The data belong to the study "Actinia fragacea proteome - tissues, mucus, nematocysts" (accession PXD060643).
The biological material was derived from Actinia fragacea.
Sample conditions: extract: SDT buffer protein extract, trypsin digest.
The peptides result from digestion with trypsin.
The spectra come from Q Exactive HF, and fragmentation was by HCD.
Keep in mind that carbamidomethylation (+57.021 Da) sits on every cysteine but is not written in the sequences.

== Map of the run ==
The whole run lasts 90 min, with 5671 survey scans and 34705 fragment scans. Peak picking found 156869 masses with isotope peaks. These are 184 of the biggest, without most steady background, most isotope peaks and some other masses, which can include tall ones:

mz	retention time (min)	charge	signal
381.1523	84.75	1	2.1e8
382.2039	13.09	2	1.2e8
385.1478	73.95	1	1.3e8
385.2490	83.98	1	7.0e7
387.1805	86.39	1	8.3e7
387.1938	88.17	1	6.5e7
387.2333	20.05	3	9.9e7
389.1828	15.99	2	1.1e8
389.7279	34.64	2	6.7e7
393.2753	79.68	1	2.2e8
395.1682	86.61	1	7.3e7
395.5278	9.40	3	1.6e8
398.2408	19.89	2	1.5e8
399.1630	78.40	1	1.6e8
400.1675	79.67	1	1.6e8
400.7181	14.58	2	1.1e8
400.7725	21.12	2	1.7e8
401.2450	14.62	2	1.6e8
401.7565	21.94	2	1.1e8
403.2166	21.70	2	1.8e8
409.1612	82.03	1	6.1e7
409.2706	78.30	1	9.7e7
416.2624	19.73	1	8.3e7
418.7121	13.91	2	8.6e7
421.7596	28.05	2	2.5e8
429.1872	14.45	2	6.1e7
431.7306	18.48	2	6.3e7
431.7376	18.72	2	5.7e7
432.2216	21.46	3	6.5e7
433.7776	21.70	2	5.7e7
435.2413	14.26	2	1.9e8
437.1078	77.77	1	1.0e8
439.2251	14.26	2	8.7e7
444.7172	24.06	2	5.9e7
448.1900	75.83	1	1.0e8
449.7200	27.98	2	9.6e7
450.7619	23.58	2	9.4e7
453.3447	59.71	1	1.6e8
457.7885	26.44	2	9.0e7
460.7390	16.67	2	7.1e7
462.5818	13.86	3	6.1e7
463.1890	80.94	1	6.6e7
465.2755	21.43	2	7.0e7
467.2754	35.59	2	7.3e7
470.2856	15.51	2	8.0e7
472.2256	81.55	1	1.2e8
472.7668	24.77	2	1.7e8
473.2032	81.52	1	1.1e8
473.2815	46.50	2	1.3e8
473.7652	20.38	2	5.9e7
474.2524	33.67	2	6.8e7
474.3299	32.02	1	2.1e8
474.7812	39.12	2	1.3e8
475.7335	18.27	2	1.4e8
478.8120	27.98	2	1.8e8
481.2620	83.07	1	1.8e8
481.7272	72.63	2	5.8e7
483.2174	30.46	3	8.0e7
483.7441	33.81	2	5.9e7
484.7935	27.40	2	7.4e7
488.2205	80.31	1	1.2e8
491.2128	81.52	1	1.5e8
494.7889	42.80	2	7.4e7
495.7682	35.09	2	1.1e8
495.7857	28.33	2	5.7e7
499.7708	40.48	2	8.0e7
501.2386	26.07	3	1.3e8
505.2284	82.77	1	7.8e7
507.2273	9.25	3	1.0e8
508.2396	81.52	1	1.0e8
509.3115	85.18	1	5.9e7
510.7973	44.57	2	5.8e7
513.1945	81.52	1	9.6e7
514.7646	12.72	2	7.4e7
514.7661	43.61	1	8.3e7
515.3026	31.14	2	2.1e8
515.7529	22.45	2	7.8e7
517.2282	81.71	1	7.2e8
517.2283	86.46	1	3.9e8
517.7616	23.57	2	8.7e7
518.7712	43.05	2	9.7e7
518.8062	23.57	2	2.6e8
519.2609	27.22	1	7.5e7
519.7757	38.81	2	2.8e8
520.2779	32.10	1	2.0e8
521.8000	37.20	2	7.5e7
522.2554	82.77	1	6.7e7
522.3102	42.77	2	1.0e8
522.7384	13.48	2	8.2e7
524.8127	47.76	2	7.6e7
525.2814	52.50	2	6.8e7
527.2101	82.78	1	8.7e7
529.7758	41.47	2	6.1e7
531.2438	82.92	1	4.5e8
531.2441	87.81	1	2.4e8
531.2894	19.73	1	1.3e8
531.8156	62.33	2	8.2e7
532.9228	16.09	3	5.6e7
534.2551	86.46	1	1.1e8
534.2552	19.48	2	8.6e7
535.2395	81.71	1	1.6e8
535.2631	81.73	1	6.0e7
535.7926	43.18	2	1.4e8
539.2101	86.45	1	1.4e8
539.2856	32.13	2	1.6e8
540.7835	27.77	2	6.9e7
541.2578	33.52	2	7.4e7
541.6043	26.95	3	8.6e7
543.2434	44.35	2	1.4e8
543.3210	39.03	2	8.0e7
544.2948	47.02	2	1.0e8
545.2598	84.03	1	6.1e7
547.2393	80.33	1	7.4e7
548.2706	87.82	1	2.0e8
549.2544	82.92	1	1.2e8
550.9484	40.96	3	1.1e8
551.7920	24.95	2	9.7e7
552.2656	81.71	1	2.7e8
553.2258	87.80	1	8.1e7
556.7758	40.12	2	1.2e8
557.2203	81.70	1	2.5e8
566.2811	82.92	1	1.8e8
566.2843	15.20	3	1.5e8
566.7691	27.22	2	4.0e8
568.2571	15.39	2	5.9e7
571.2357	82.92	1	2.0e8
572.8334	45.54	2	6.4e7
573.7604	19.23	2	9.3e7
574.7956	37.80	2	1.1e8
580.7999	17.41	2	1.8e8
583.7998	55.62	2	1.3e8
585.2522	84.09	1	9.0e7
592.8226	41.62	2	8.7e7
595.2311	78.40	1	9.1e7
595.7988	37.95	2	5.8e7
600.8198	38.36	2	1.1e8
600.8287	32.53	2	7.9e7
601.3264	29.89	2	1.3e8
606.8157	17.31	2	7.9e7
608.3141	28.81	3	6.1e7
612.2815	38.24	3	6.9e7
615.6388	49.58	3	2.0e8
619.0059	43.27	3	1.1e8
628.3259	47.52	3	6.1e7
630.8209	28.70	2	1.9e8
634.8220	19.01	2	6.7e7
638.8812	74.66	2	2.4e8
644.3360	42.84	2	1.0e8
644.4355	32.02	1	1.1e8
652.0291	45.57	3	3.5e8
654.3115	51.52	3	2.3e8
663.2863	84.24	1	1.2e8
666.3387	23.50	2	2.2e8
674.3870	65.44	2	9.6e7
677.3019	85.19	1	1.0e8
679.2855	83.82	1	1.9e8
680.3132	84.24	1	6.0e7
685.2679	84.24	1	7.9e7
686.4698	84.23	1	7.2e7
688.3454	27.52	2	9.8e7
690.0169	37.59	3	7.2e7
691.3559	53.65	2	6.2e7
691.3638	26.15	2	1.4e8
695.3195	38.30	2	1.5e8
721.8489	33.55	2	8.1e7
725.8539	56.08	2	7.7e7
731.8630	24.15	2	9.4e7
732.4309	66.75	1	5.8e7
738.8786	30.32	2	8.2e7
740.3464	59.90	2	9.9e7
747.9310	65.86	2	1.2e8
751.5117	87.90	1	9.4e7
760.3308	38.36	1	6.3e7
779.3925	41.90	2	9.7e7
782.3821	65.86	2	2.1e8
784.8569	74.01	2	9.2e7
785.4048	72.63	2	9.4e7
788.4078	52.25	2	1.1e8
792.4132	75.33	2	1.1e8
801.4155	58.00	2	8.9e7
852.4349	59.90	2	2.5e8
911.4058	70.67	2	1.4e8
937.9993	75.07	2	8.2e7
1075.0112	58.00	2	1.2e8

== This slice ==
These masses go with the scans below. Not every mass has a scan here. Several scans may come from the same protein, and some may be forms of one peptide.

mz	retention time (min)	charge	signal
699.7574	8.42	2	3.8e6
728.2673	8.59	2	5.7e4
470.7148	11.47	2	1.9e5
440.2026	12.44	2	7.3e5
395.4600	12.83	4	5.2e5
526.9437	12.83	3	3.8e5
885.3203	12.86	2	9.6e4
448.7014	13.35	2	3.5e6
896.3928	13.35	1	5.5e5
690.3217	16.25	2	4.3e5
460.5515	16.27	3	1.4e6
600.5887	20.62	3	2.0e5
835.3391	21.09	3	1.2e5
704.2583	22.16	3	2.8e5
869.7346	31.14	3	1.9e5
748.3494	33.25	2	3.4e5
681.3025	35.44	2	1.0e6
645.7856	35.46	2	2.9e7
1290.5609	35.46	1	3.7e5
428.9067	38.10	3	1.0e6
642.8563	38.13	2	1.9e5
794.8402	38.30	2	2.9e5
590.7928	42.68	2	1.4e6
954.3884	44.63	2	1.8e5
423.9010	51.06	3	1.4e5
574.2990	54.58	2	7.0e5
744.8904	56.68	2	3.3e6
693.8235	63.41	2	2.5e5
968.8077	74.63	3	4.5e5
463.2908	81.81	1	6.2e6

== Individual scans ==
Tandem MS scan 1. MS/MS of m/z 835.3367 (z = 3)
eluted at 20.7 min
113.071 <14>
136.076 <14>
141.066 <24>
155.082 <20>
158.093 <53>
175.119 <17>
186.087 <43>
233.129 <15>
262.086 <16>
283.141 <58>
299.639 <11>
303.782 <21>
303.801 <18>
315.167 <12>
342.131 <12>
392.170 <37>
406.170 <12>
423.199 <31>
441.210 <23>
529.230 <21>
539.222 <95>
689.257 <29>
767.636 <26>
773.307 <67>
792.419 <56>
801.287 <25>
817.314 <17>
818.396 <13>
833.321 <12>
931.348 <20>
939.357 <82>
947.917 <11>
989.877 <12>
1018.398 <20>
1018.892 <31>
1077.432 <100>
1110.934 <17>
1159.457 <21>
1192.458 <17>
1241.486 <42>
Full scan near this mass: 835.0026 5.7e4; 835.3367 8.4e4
Best candidate: NAPGQGTPDEQSEDPYQCHGCR at M+1, 90%; else N(+0.98)APGQGTPDEQSEDPYQCHGCR, 10%
Either deamidation, or the instrument picked a heavier isotope.
From: Optineurin-like isoform X1 (LOC116301237, A0A6P8IH05, Actinia tenebrosa)
Peak annotations, taking the likeliest candidate:
y1	175.119
y3	392.170
y4	529.230
y5	689.257
y6	817.314
y8	1077.432
y8++	539.222
y9	1192.458
y13++	833.321
y15++	939.357
y16++	989.877
y17++	1018.398
y19++	1110.934
y20++	1159.457
y20+++	773.307
b2	186.087
b3	283.141
a2	158.093
int. PG	155.082
int. PDE	342.131
int. PGQGT	441.210
imm(Y)	136.076
y17++ isotope	1018.892

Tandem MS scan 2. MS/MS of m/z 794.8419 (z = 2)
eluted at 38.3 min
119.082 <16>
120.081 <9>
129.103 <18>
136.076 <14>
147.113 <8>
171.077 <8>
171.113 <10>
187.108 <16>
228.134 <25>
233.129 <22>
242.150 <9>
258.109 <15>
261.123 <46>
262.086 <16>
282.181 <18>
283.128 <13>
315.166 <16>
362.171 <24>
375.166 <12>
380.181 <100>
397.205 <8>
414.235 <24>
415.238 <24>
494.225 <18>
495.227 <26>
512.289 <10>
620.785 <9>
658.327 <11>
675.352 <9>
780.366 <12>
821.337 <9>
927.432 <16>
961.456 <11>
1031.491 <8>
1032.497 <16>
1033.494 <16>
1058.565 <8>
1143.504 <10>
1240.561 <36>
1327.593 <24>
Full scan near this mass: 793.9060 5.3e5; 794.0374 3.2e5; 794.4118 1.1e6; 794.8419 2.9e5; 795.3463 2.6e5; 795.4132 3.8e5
Best candidate: TCSPSEFTCSLSGR, 90%
From: Low-density lipoprotein receptor-related protein 4-like (LOC116291728, A0A6P8HQ78, Actinia tenebrosa)
Peak annotations:
y7	780.366
y8	927.432
y10	1143.504
y11	1240.561
y11++	620.785
y12	1327.593
b2	262.086
imm(F)	120.081

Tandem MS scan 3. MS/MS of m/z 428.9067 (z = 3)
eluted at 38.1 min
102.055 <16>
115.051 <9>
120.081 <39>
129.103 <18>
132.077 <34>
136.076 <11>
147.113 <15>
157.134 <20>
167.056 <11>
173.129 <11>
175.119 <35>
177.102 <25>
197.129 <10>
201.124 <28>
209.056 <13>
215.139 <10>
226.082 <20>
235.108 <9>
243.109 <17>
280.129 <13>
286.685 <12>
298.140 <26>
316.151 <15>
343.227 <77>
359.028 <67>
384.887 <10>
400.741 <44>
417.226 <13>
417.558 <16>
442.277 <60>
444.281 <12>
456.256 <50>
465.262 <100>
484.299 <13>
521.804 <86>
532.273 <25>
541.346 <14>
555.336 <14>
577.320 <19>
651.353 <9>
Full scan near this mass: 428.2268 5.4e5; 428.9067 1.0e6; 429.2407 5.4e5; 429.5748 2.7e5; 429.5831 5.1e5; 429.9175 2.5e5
Best candidate: NQLEDLAGLRR, 99%
From: General vesicular transport factor p115-like (LOC116292308, A0A6P8HRX1, Actinia tenebrosa)
Peak annotations:
y1	175.119
y5++	286.685
y6++	343.227
y7++	400.741
y8++	465.262
y9++	521.804
b2	243.109
y4-NH3	484.299
y5-NH3	555.336
y8-H2O++	456.256
y10-NH3++	577.320
b2-NH3	226.082
imm(E)	102.055

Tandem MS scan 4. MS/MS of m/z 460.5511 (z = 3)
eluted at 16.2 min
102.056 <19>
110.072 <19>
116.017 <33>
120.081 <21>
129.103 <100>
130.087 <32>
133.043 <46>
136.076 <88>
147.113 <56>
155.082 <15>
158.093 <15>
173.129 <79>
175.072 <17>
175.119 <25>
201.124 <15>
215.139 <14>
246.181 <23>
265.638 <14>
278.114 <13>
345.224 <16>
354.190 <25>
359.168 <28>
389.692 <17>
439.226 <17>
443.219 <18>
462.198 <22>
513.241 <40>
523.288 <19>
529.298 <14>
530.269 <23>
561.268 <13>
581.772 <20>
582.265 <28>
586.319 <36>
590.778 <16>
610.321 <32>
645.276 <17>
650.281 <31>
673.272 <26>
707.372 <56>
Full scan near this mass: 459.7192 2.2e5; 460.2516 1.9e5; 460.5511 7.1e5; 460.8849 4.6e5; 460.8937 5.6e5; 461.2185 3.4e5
Best candidate: DSRPGCPSYNVK, 99%
From: von Willebrand factor A domain-containing protein 7-like (LOC116305892, A0A6P8IX66, Actinia tenebrosa)
Peak annotations:
y1	147.113
y2	246.181
y4	523.288
y5	610.321
y6	707.372
y6++	354.190
b3	359.168
b5	513.241
b6	673.272
y1-H2O	129.103
y1-NH3	130.087
a2	175.072
a6	645.276
int. PSYN	462.198
int. PSYNV	561.268
imm(C(cam))	133.043
imm(Y)	136.076

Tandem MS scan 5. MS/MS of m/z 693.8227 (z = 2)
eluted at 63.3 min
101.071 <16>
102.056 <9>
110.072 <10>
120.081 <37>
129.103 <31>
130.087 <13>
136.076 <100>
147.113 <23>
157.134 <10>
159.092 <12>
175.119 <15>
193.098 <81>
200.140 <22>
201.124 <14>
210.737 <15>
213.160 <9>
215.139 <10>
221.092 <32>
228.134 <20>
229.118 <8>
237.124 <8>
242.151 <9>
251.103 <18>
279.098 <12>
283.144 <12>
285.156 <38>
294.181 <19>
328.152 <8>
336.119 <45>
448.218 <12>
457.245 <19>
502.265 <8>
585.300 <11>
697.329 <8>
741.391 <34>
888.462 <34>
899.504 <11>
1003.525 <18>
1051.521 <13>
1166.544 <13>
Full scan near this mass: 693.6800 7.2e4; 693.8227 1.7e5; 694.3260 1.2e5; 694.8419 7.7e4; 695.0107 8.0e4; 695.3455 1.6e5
Best candidate: GYDYFGVQYFK, 99%
From: von Willebrand factor A domain-containing protein 7-like (LOC116305892, A0A6P8IX66, Actinia tenebrosa)
Peak annotations:
y1	147.113
y2	294.181
y3	457.245
y4	585.300
y6	741.391
y7	888.462
y8	1051.521
y9	1166.544
b2	221.092
b3	336.119
y1-H2O	129.103
y1-NH3	130.087
a2	193.098
int. VQ-CO	200.140
int. VQ	228.134
int. YD-CO	251.103
int. YD	279.098
int. GVQ	285.156
int. GVQY	448.218
imm(Q)	101.071
imm(F)	120.081
imm(Y)	136.076

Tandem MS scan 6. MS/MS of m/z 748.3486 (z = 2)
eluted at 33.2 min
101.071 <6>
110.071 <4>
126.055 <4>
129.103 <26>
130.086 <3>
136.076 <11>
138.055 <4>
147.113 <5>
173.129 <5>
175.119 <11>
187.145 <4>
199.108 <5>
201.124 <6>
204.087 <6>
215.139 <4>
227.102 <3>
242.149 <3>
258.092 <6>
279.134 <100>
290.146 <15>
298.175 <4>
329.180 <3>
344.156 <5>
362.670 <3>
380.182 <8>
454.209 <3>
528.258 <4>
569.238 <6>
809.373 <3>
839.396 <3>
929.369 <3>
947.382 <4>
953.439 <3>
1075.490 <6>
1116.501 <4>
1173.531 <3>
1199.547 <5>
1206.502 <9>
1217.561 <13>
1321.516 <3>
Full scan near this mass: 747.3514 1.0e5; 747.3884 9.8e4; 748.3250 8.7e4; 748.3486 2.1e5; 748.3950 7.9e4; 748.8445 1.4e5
Best candidate: AAKPCPVDGGYTPY, 85%
From: von Willebrand factor A domain-containing protein 7-like (LOC116305892, A0A6P8IX66, Actinia tenebrosa)
Peak annotations:
y2	279.134
y3	380.182
b5	528.258
b8	839.396
b10	953.439
b11	1116.501
b12	1217.561
b12-H2O	1199.547
int. TP	199.108
int. PC	258.092
int. PCPV	454.209
int. PCPVD	569.238
imm(Y)	136.076

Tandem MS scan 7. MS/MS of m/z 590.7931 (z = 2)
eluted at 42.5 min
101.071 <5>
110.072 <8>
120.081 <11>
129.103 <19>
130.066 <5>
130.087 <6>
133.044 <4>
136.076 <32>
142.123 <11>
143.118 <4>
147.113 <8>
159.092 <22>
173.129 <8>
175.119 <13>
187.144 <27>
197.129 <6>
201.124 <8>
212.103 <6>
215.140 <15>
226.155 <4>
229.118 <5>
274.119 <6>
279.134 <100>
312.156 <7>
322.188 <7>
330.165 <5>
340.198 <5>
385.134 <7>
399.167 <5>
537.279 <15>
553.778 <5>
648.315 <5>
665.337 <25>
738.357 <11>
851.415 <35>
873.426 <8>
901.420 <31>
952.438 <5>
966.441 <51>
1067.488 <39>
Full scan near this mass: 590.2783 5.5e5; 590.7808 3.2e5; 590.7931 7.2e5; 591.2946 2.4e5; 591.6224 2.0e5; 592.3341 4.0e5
Best candidate: ITDWQNTFR, 99%
From: Programmed cell death protein 6 (LOC116295867, A0A6P8HWF5, Actinia tenebrosa)
Peak annotations:
y1	175.119
y2	322.188
y4	537.279
y5	665.337
y6	851.415
y7	966.441
y8	1067.488
b2	215.140
b3	330.165
y5-NH3	648.315
b2-H2O	197.129
b3-H2O	312.156
a2	187.144
imm(Q)	101.071
imm(F)	120.081
imm(W)	159.092

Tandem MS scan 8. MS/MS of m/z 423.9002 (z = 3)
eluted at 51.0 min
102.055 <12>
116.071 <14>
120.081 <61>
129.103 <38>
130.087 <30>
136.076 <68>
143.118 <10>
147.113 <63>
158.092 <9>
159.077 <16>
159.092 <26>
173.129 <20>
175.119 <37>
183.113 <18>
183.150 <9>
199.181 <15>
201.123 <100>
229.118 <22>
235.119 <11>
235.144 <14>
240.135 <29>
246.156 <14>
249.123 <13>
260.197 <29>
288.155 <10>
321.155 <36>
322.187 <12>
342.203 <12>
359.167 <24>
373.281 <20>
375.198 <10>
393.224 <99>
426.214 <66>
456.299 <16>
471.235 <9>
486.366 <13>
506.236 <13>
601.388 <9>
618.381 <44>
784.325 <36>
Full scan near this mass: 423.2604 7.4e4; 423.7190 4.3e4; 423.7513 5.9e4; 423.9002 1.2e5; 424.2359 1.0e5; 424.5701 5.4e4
Best candidate: SDRFYDILIK, 99%
From: Programmed cell death protein 6 (LOC116295867, A0A6P8HWF5, Actinia tenebrosa)
Peak annotations:
y1	147.113
y2	260.197
y3	373.281
y4	486.366
y5	601.388
b3	359.167
b4	506.236
b6	784.325
y1-H2O	129.103
y1-NH3	130.087
int. DIL	342.203
imm(F)	120.081
imm(Y)	136.076

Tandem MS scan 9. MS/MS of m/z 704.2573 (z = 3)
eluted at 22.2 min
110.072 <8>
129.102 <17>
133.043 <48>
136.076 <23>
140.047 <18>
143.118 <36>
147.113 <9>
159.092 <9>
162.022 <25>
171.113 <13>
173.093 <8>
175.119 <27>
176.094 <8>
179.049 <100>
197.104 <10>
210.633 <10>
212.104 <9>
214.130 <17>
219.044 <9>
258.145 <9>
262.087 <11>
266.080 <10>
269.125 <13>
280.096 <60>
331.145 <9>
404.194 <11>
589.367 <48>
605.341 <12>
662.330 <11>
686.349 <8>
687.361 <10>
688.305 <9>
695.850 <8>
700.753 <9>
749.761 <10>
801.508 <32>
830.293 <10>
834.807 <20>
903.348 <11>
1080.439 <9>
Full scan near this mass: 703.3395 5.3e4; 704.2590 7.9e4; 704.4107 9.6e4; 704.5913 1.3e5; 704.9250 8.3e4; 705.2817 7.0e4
Best candidate: AVCCSDHIHCCPNGYTC, 99%
From: Progranulin-like (LOC116298313, A0A6P8IC93, Actinia tenebrosa)
Peak annotations:
y1	179.049
y2	280.096
b2	171.113
b3	331.145
b7	830.293
b9	1080.439
b11++	700.753
b14++	834.807
y2-H2O	262.087
a2	143.118
int. PN	212.104
int. PNG	269.125
imm(H)	110.072
imm(C(cam))	133.043
imm(Y)	136.076

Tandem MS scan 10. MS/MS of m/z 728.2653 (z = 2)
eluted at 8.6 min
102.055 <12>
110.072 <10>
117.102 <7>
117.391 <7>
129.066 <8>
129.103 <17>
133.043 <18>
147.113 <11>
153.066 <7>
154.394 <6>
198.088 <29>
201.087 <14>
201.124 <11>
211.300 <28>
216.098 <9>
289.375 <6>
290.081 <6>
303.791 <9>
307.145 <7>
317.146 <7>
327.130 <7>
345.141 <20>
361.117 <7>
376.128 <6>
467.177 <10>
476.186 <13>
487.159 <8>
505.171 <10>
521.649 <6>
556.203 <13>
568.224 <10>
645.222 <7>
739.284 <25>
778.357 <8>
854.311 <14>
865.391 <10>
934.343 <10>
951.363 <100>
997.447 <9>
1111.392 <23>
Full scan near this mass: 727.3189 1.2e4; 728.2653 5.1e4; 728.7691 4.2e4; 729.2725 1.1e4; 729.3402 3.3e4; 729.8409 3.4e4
Best candidate: GSAECPDGNTCCK, 90%
From: Progranulin-like (LOC116298313, A0A6P8IC93, Actinia tenebrosa)
Peak annotations:
y1	147.113
y2	307.145
y3	467.177
y4	568.224
y6	739.284
y7	854.311
y8	951.363
y8++	476.186
y9	1111.392
y9++	556.203
b3	216.098
b4	345.141
b5	505.171
y1-H2O	129.103
y8-NH3	934.343
b3-H2O	198.088
b4-H2O	327.130
b5-H2O	487.159
a4	317.146
int. AE	201.087
int. EC	290.081
int. AEC	361.117
int. NTC	376.128
imm(E)	102.055
imm(C(cam))	133.043

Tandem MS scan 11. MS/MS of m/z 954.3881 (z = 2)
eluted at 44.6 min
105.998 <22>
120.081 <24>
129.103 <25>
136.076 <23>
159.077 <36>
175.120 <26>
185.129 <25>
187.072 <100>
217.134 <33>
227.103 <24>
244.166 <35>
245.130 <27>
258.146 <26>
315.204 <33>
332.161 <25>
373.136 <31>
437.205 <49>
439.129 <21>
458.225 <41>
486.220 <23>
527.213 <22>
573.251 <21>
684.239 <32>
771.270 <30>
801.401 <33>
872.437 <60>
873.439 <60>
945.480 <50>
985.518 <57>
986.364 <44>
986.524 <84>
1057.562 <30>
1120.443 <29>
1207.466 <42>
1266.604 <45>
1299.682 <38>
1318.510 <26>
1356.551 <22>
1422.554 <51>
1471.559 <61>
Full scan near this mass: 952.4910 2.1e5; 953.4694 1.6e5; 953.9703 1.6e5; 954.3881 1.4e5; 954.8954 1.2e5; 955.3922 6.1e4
Best candidate: GEEGLSQSGMGHGEDPFSS, 90%
From: DnaJ homolog subfamily B member 11-like (LOC116302003, A0A6P8IKS8, Actinia tenebrosa)
Peak annotations:
y4	437.205
y11	1120.443
y12	1207.466
y14	1422.554
b2	187.072
b4	373.136
b5	486.220
b6	573.251
b14	1356.551
b15	1471.559
y13-NH3	1318.510
a2	159.077
a5	458.225
int. GLS	258.146
int. PFS	332.161
imm(F)	120.081

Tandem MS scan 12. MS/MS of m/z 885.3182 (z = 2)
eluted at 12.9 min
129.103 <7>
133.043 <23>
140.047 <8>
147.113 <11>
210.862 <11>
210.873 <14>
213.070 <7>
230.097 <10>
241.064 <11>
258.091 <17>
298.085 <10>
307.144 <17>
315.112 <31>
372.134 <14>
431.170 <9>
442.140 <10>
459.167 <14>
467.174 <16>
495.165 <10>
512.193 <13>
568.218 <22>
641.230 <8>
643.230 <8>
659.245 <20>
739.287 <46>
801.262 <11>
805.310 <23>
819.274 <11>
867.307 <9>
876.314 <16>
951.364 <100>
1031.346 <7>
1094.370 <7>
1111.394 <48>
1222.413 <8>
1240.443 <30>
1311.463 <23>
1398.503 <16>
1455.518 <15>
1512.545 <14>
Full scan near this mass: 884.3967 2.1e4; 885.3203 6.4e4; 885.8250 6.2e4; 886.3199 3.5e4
Compared with scan 10, the neutral mass is about 314.11 Da heavier. The peaks in common include that scan's y1, y2, y3, y4, y6, y8 and y9. Shifted by that mass: scan 10's b4 to 659.245 (b7 here), b5 to 819.274 (b8 here).
Best candidate: CPGGSAECPDGNTCCK, 99%
From: Progranulin-like (LOC116298313, A0A6P8IC93, Actinia tenebrosa)
Peak annotations:
y1	147.113
y2	307.144
y3	467.174
y4	568.218
y6	739.287
y8	951.364
y9	1111.394
y10	1240.443
y11	1311.463
y12	1398.503
y13	1455.518
y14	1512.545
y15++	805.310
b2	258.091
b3	315.112
b4	372.134
b5	459.167
b7	659.245
b8	819.274
b10	1031.346
y1-H2O	129.103
y9-NH3	1094.370
y10-H2O	1222.413
b6-H2O	512.193
b7-H2O	641.230
b8-H2O	801.262
a1	133.043
a2	230.097
a5	431.170
parent-H2O++	876.314

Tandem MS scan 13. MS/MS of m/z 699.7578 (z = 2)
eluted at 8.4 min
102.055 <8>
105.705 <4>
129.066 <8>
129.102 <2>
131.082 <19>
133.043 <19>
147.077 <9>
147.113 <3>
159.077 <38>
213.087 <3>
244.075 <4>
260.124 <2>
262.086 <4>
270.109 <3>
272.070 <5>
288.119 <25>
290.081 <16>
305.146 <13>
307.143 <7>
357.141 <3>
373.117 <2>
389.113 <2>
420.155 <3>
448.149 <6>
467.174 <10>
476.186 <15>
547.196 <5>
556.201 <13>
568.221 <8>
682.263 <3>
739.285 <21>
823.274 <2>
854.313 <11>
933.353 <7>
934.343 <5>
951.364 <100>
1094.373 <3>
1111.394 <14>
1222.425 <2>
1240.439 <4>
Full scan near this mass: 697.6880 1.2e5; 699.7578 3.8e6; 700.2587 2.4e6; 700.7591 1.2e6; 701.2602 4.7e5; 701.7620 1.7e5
Compared with scan 10, the neutral mass is about 57.02 Da lighter. The peaks in common include that scan's y3, y4, y6, y7, y8, y8++, y9 and y9++. Shifted by that mass: scan 10's b4 to 288.119 (b3 here), b5 to 448.149 (b4 here).
Best candidate: SAECPDGNTCCK, 99%
From: Progranulin-like (LOC116298313, A0A6P8IC93, Actinia tenebrosa)
Peak annotations:
y1	147.113
y2	307.143
y3	467.174
y4	568.221
y5	682.263
y6	739.285
y7	854.313
y8	951.364
y8++	476.186
y9	1111.394
y9++	556.201
y10	1240.439
b2	159.077
b3	288.119
b4	448.149
y1-H2O	129.102
y8-H2O	933.353
y8-NH3	934.343
y9-NH3	1094.373
y9-H2O++	547.196
y10-H2O	1222.425
b3-H2O	270.109
a2	131.082
a3	260.124
a4	420.155
int. PD	213.087
int. TC-H2O	244.075
int. TC	262.086
int. EC-H2O	272.070
int. EC	290.081
int. CPD	373.117
imm(E)	102.055
imm(C(cam))	133.043

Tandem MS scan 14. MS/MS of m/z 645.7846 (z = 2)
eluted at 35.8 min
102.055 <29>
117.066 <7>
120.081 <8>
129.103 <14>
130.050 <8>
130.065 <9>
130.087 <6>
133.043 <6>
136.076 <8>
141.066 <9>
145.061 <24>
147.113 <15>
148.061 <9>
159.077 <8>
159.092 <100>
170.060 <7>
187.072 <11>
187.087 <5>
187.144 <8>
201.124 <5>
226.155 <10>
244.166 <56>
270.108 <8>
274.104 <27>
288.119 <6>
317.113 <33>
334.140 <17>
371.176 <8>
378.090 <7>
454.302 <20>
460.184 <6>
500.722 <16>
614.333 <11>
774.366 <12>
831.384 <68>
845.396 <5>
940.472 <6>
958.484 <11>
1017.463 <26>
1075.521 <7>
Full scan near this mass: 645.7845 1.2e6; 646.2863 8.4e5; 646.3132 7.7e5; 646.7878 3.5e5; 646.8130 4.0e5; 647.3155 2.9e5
Best candidate: SGEWGCCPLPK, 99%
From: Progranulin-like (LOC116298313, A0A6P8IC93, Actinia tenebrosa)
Peak annotations:
y1	147.113
y2	244.166
y4	454.302
y5	614.333
y6	774.366
y7	831.384
y8	1017.463
b2	145.061
b3	274.104
b4	460.184
y1-H2O	129.103
y1-NH3	130.087
y2-H2O	226.155
y8-NH3++	500.722
a2	117.066
int. GE-CO	159.077
int. GE	187.072
int. CPL	371.176
int. GCC	378.090
imm(E)	102.055
imm(C(cam))	133.043
imm(W)	159.092

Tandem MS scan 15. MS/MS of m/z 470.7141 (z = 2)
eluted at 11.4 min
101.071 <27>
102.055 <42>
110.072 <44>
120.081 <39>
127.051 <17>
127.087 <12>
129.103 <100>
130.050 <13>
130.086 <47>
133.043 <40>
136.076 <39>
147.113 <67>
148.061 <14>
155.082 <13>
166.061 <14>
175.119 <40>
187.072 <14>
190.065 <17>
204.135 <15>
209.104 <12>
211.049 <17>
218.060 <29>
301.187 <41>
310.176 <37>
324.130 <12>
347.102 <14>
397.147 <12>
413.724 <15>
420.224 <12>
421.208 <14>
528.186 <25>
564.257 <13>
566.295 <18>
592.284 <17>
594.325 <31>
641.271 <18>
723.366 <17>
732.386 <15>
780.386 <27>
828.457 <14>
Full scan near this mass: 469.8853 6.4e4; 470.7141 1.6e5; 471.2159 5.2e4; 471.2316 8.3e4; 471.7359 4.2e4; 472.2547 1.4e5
Best candidate: unassigned

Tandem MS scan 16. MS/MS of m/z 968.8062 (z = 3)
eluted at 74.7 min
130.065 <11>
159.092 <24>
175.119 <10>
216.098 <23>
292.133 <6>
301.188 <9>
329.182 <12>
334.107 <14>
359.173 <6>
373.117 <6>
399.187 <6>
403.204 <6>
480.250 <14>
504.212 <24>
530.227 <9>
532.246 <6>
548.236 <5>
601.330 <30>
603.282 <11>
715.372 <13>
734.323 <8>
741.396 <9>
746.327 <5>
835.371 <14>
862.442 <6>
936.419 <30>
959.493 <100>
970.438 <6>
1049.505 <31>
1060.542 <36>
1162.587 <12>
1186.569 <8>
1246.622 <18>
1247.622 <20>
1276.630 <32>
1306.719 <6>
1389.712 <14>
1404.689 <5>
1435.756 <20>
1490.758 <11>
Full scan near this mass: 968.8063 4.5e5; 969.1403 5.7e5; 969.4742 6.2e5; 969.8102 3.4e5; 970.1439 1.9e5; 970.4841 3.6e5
Best candidate: SGAISSNELQQALSNGTWTPFNPETVR, 90%
From: Programmed cell death protein 6 (LOC116295867, A0A6P8HWF5, Actinia tenebrosa)
Peak annotations:
y1	175.119
y5	601.330
y6	715.372
y7	862.442
y8	959.493
y8++	480.250
y9	1060.542
y10	1246.622
y12	1404.689
b3	216.098
b4	329.182
b8	746.327
b12	1186.569
b10-NH3	970.438
a4	301.188
int. PFN	359.173
imm(W)	159.092
y10 isotope	1247.622

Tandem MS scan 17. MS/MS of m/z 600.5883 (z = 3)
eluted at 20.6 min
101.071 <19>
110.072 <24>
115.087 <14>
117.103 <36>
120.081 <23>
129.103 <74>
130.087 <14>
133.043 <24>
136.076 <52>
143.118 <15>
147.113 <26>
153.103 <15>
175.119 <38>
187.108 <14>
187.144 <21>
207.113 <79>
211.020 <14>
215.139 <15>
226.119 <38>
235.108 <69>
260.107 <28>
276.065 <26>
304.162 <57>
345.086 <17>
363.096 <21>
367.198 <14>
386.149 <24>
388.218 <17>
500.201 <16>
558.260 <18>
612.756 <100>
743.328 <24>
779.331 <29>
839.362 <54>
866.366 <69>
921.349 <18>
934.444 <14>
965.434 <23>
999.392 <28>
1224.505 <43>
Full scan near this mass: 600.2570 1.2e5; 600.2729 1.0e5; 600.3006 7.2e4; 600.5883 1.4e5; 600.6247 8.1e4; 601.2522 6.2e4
Best candidate: VCDSIPQCPHGEDER at M+1, 90%
From: Low-density lipoprotein receptor-related protein 4-like (LOC116291728, A0A6P8HQ78, Actinia tenebrosa)
Peak annotations:
y1	175.119
y2	304.162
y7	839.362
y8	999.392
y8++	500.201
y10	1224.505
y10++	612.756
b2	260.107
int. CDS-H2O	345.086
int. CDS	363.096
int. PQC	386.149
imm(Q)	101.071
imm(H)	110.072
imm(C(cam))	133.043

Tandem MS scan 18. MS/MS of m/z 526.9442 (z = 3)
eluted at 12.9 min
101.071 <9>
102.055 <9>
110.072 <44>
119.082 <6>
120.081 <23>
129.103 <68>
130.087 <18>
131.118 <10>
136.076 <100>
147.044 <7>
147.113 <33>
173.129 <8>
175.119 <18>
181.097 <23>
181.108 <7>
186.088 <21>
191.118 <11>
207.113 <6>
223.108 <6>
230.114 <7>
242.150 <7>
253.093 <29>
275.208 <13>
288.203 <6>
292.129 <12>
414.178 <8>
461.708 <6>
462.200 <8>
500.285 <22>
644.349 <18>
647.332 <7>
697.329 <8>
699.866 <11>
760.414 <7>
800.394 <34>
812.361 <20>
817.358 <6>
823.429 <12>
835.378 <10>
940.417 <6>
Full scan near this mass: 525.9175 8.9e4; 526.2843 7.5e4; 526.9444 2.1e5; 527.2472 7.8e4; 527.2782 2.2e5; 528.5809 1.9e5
Best candidate: YQGQVDKLENEKK, 90%
From: Optineurin-like isoform X1 (LOC116301237, A0A6P8IH05, Actinia tenebrosa)
Peak annotations:
y1	147.113
y2	275.208
y5	647.332
y6	760.414
y11++	644.349
b2	292.129
y1-H2O	129.103
y1-NH3	130.087
y4-H2O	500.285
y12-NH3++	699.866
imm(Q)	101.071
imm(E)	102.055
imm(Y)	136.076

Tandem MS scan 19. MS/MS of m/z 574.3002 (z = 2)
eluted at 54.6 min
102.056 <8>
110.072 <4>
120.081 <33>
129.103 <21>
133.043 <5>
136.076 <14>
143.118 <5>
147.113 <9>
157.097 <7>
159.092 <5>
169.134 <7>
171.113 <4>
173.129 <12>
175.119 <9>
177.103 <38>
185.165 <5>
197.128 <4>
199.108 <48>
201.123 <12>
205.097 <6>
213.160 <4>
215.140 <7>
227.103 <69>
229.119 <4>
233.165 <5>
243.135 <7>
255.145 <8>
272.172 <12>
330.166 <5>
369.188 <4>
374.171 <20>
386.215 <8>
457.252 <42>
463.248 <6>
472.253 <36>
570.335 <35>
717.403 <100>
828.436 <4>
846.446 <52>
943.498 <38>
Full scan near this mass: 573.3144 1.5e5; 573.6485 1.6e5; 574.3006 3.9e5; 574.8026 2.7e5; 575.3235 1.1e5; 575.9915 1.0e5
Best candidate: GFPEFLANPR, 99%
From: Uncharacterized protein LOC116301636 (LOC116301636, A0A6P8II78, Actinia tenebrosa)
Peak annotations:
y1	175.119
y2	272.172
y3	386.215
y4	457.252
y5	570.335
y6	717.403
y7	846.446
y8	943.498
y8++	472.253
b2	205.097
y2-NH3	255.145
y3-NH3	369.188
y7-H2O	828.436
y8-H2O++	463.248
a2	177.103
int. PE-CO	199.108
int. PE	227.103
int. FPE	374.171
imm(E)	102.056
imm(F)	120.081

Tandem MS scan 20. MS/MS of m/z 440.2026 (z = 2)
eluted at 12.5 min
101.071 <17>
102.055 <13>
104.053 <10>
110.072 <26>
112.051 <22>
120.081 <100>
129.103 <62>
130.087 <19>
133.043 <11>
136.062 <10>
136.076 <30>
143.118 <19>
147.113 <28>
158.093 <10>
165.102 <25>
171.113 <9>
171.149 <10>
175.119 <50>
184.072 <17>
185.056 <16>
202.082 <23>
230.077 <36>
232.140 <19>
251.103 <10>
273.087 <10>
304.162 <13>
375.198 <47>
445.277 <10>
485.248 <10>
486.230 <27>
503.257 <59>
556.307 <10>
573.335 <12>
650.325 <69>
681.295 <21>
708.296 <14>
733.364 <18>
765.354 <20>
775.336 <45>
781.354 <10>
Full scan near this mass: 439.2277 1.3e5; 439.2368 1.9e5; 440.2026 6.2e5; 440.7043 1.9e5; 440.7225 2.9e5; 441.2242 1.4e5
Best candidate: NDFQAER, 99%
From: Optineurin-like isoform X1 (LOC116301237, A0A6P8IH05, Actinia tenebrosa)
Peak annotations:
y1	175.119
y2	304.162
y3	375.198
y4	503.257
y5	650.325
y6	765.354
b2	230.077
y1-NH3	158.093
y4-H2O	485.248
y4-NH3	486.230
a2	202.082
imm(Q)	101.071
imm(E)	102.055
imm(F)	120.081

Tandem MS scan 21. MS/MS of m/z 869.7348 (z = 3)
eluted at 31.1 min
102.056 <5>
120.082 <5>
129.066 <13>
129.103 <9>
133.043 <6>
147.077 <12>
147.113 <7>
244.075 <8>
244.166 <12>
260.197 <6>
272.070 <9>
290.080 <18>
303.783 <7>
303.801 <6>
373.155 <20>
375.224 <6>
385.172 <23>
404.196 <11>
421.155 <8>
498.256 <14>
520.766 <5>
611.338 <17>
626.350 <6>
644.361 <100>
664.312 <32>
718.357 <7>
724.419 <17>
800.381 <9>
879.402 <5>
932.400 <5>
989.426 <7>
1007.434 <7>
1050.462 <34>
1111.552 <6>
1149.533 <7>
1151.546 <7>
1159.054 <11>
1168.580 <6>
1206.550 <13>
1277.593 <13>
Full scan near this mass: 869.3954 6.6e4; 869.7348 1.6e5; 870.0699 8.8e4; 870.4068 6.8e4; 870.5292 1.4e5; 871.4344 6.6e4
Best candidate: ECPAALHGNGPPQAGVGNSQPYCPK at M+1, 90%
From: Optineurin-like isoform X1 (LOC116301237, A0A6P8IH05, Actinia tenebrosa)
Peak annotations:
y1	147.113
y2	244.166
y3	404.196
y5	664.312
y7	879.402
y9	1050.462
y10	1149.533
y11	1206.550
y12	1277.593
y15++	800.381
y23++	1159.054
b2	290.080
b10	1007.434
y1-H2O	129.103
b2-H2O	272.070
b9-H2O	932.400
b10-H2O	989.426
a1	102.056
int. PYC	421.155
imm(C(cam))	133.043

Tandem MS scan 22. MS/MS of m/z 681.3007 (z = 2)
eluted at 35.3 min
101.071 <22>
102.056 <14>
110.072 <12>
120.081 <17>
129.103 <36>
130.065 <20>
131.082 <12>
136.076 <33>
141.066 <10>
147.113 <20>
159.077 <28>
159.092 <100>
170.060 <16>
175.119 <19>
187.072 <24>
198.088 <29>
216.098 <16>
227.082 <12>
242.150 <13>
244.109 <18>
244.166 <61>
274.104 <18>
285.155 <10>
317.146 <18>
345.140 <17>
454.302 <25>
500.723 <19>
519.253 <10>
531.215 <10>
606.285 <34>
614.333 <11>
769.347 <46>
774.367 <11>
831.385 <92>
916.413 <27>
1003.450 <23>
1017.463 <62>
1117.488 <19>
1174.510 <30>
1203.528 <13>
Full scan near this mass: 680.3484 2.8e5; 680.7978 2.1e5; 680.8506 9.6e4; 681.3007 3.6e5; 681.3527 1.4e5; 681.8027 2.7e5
Relative to scan 14, the neutral mass is about 71.03 Da heavier. The two peak together, so the shorter may have broken off the longer in the ion source. The peaks in common include scan 14's y1, y2, y4, y5, y6, y7 and y8. Shifted by that mass: scan 14's b2 to 216.098 (b3 here), b3 to 345.140 (b4 here), b4 to 531.215 (b5 here).
Best candidate: ASGEWGCCPLPK, 99%
From: Progranulin-like (LOC116298313, A0A6P8IC93, Actinia tenebrosa)
Peak annotations:
y1	147.113
y2	244.166
y4	454.302
y5	614.333
y6	774.367
y7	831.385
y8	1017.463
y10	1203.528
b2	159.077
b3	216.098
b4	345.140
b5	531.215
y1-H2O	129.103
y8-NH3++	500.723
b2-H2O	141.066
b3-H2O	198.088
a2	131.082
a4	317.146
int. GE	187.072
int. WG	244.109
int. SGE	274.104
imm(E)	102.056
imm(W)	159.092

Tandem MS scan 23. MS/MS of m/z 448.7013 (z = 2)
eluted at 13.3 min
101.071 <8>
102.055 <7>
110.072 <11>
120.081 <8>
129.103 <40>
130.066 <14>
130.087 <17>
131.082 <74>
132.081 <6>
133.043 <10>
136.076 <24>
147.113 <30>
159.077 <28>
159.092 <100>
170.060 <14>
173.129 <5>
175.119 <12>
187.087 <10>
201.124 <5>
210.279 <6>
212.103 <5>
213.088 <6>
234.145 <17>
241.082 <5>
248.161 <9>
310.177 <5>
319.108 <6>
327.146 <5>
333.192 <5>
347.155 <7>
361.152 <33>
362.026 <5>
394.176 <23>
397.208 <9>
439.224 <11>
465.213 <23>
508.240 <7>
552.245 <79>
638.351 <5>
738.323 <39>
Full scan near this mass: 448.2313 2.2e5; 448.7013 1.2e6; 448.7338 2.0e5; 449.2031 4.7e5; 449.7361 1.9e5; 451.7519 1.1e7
Best candidate: SAWSACSK, 99%
From: von Willebrand factor A domain-containing protein 7-like (LOC116305892, A0A6P8IX66, Actinia tenebrosa)
Peak annotations:
y1	147.113
y2	234.145
y3	394.176
y4	465.213
y5	552.245
y6	738.323
b2	159.077
y1-H2O	129.103
y1-NH3	130.087
y6-NH3++	361.152
b3-H2O	327.146
a2	131.082
int. SAC	319.108
imm(C(cam))	133.043
imm(W)	159.092

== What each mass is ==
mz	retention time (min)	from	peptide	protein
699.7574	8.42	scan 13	SAECPDGNTCCK	Progranulin-like (A0A6P8IC93)
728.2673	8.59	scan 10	GSAECPDGNTCCK	Progranulin-like (A0A6P8IC93)
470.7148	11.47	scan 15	unknown	-
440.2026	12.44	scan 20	NDFQAER	Optineurin-like isoform X1 (A0A6P8IH05)
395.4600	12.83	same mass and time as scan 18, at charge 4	YQGQVDKLENEKK	Optineurin-like isoform X1 (A0A6P8IH05)
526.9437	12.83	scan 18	YQGQVDKLENEKK	Optineurin-like isoform X1 (A0A6P8IH05)
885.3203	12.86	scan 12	CPGGSAECPDGNTCCK	Progranulin-like (A0A6P8IC93)
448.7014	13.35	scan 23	SAWSACSK	von Willebrand factor A domain-containing protein 7-like (A0A6P8IX66)
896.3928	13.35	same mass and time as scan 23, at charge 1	SAWSACSK	von Willebrand factor A domain-containing protein 7-like (A0A6P8IX66)
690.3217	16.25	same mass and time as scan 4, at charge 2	DSRPGCPSYNVK	von Willebrand factor A domain-containing protein 7-like (A0A6P8IX66)
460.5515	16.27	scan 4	DSRPGCPSYNVK	von Willebrand factor A domain-containing protein 7-like (A0A6P8IX66)
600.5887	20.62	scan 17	VCDSIPQCPHGEDER at M+1	Low-density lipoprotein receptor-related protein 4-like (A0A6P8HQ78)
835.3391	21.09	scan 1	NAPGQGTPDEQSEDPYQCHGCR at M+1	Optineurin-like isoform X1 (A0A6P8IH05)
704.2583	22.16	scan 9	AVCCSDHIHCCPNGYTC	Progranulin-like (A0A6P8IC93)
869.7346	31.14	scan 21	ECPAALHGNGPPQAGVGNSQPYCPK at M+1	Optineurin-like isoform X1 (A0A6P8IH05)
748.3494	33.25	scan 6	AAKPCPVDGGYTPY	von Willebrand factor A domain-containing protein 7-like (A0A6P8IX66)
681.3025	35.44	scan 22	ASGEWGCCPLPK	Progranulin-like (A0A6P8IC93)
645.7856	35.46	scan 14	SGEWGCCPLPK	Progranulin-like (A0A6P8IC93)
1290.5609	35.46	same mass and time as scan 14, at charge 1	SGEWGCCPLPK	Progranulin-like (A0A6P8IC93)
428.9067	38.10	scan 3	NQLEDLAGLRR	General vesicular transport factor p115-like (A0A6P8HRX1)
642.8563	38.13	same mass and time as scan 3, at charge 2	NQLEDLAGLRR	General vesicular transport factor p115-like (A0A6P8HRX1)
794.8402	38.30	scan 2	TCSPSEFTCSLSGR	Low-density lipoprotein receptor-related protein 4-like (A0A6P8HQ78)
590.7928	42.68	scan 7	ITDWQNTFR	Programmed cell death protein 6 (A0A6P8HWF5)
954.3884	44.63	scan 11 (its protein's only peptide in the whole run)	GEEGLSQSGMGHGEDPFSS	DnaJ homolog subfamily B member 11-like (A0A6P8IKS8) (rests on one peptide)
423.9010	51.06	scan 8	SDRFYDILIK	Programmed cell death protein 6 (A0A6P8HWF5)
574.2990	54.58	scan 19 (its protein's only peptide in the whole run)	GFPEFLANPR	Uncharacterized protein LOC116301636 (A0A6P8II78) (rests on one peptide)
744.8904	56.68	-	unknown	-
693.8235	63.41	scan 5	GYDYFGVQYFK	von Willebrand factor A domain-containing protein 7-like (A0A6P8IX66)
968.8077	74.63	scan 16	SGAISSNELQQALSNGTWTPFNPETVR	Programmed cell death protein 6 (A0A6P8HWF5)
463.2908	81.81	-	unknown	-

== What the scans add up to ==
- Scans 1, 18, 20 and 21: 4 peptides of Optineurin-like isoform X1 (LOC116301237, A0A6P8IH05, Actinia tenebrosa). These scans cover residues 394-406, 704-710, 791-812 and 827-851 of its 873 residues.
- Scans 2 and 17: 2 peptides of Low-density lipoprotein receptor-related protein 4-like (LOC116291728, A0A6P8HQ78, Actinia tenebrosa). These scans cover residues 187-200 and 363-377 of its 822 residues.
- Scans 4, 5, 6 and 23: 4 peptides of von Willebrand factor A domain-containing protein 7-like (LOC116305892, A0A6P8IX66, Actinia tenebrosa). These scans cover residues 65-75, 140-151 and 163-184 of its 835 residues.
- Scans 7, 8 and 16: 3 peptides of Programmed cell death protein 6 (LOC116295867, A0A6P8HWF5, Actinia tenebrosa). These scans cover residues 34-60, 86-94 and 121-130 of its 186 residues.
- Scans 9, 10, 12, 13, 14 and 22: 6 peptides of Progranulin-like (LOC116298313, A0A6P8IC93, Actinia tenebrosa). These scans cover residues 125-140 and 142-170 of its 437 residues.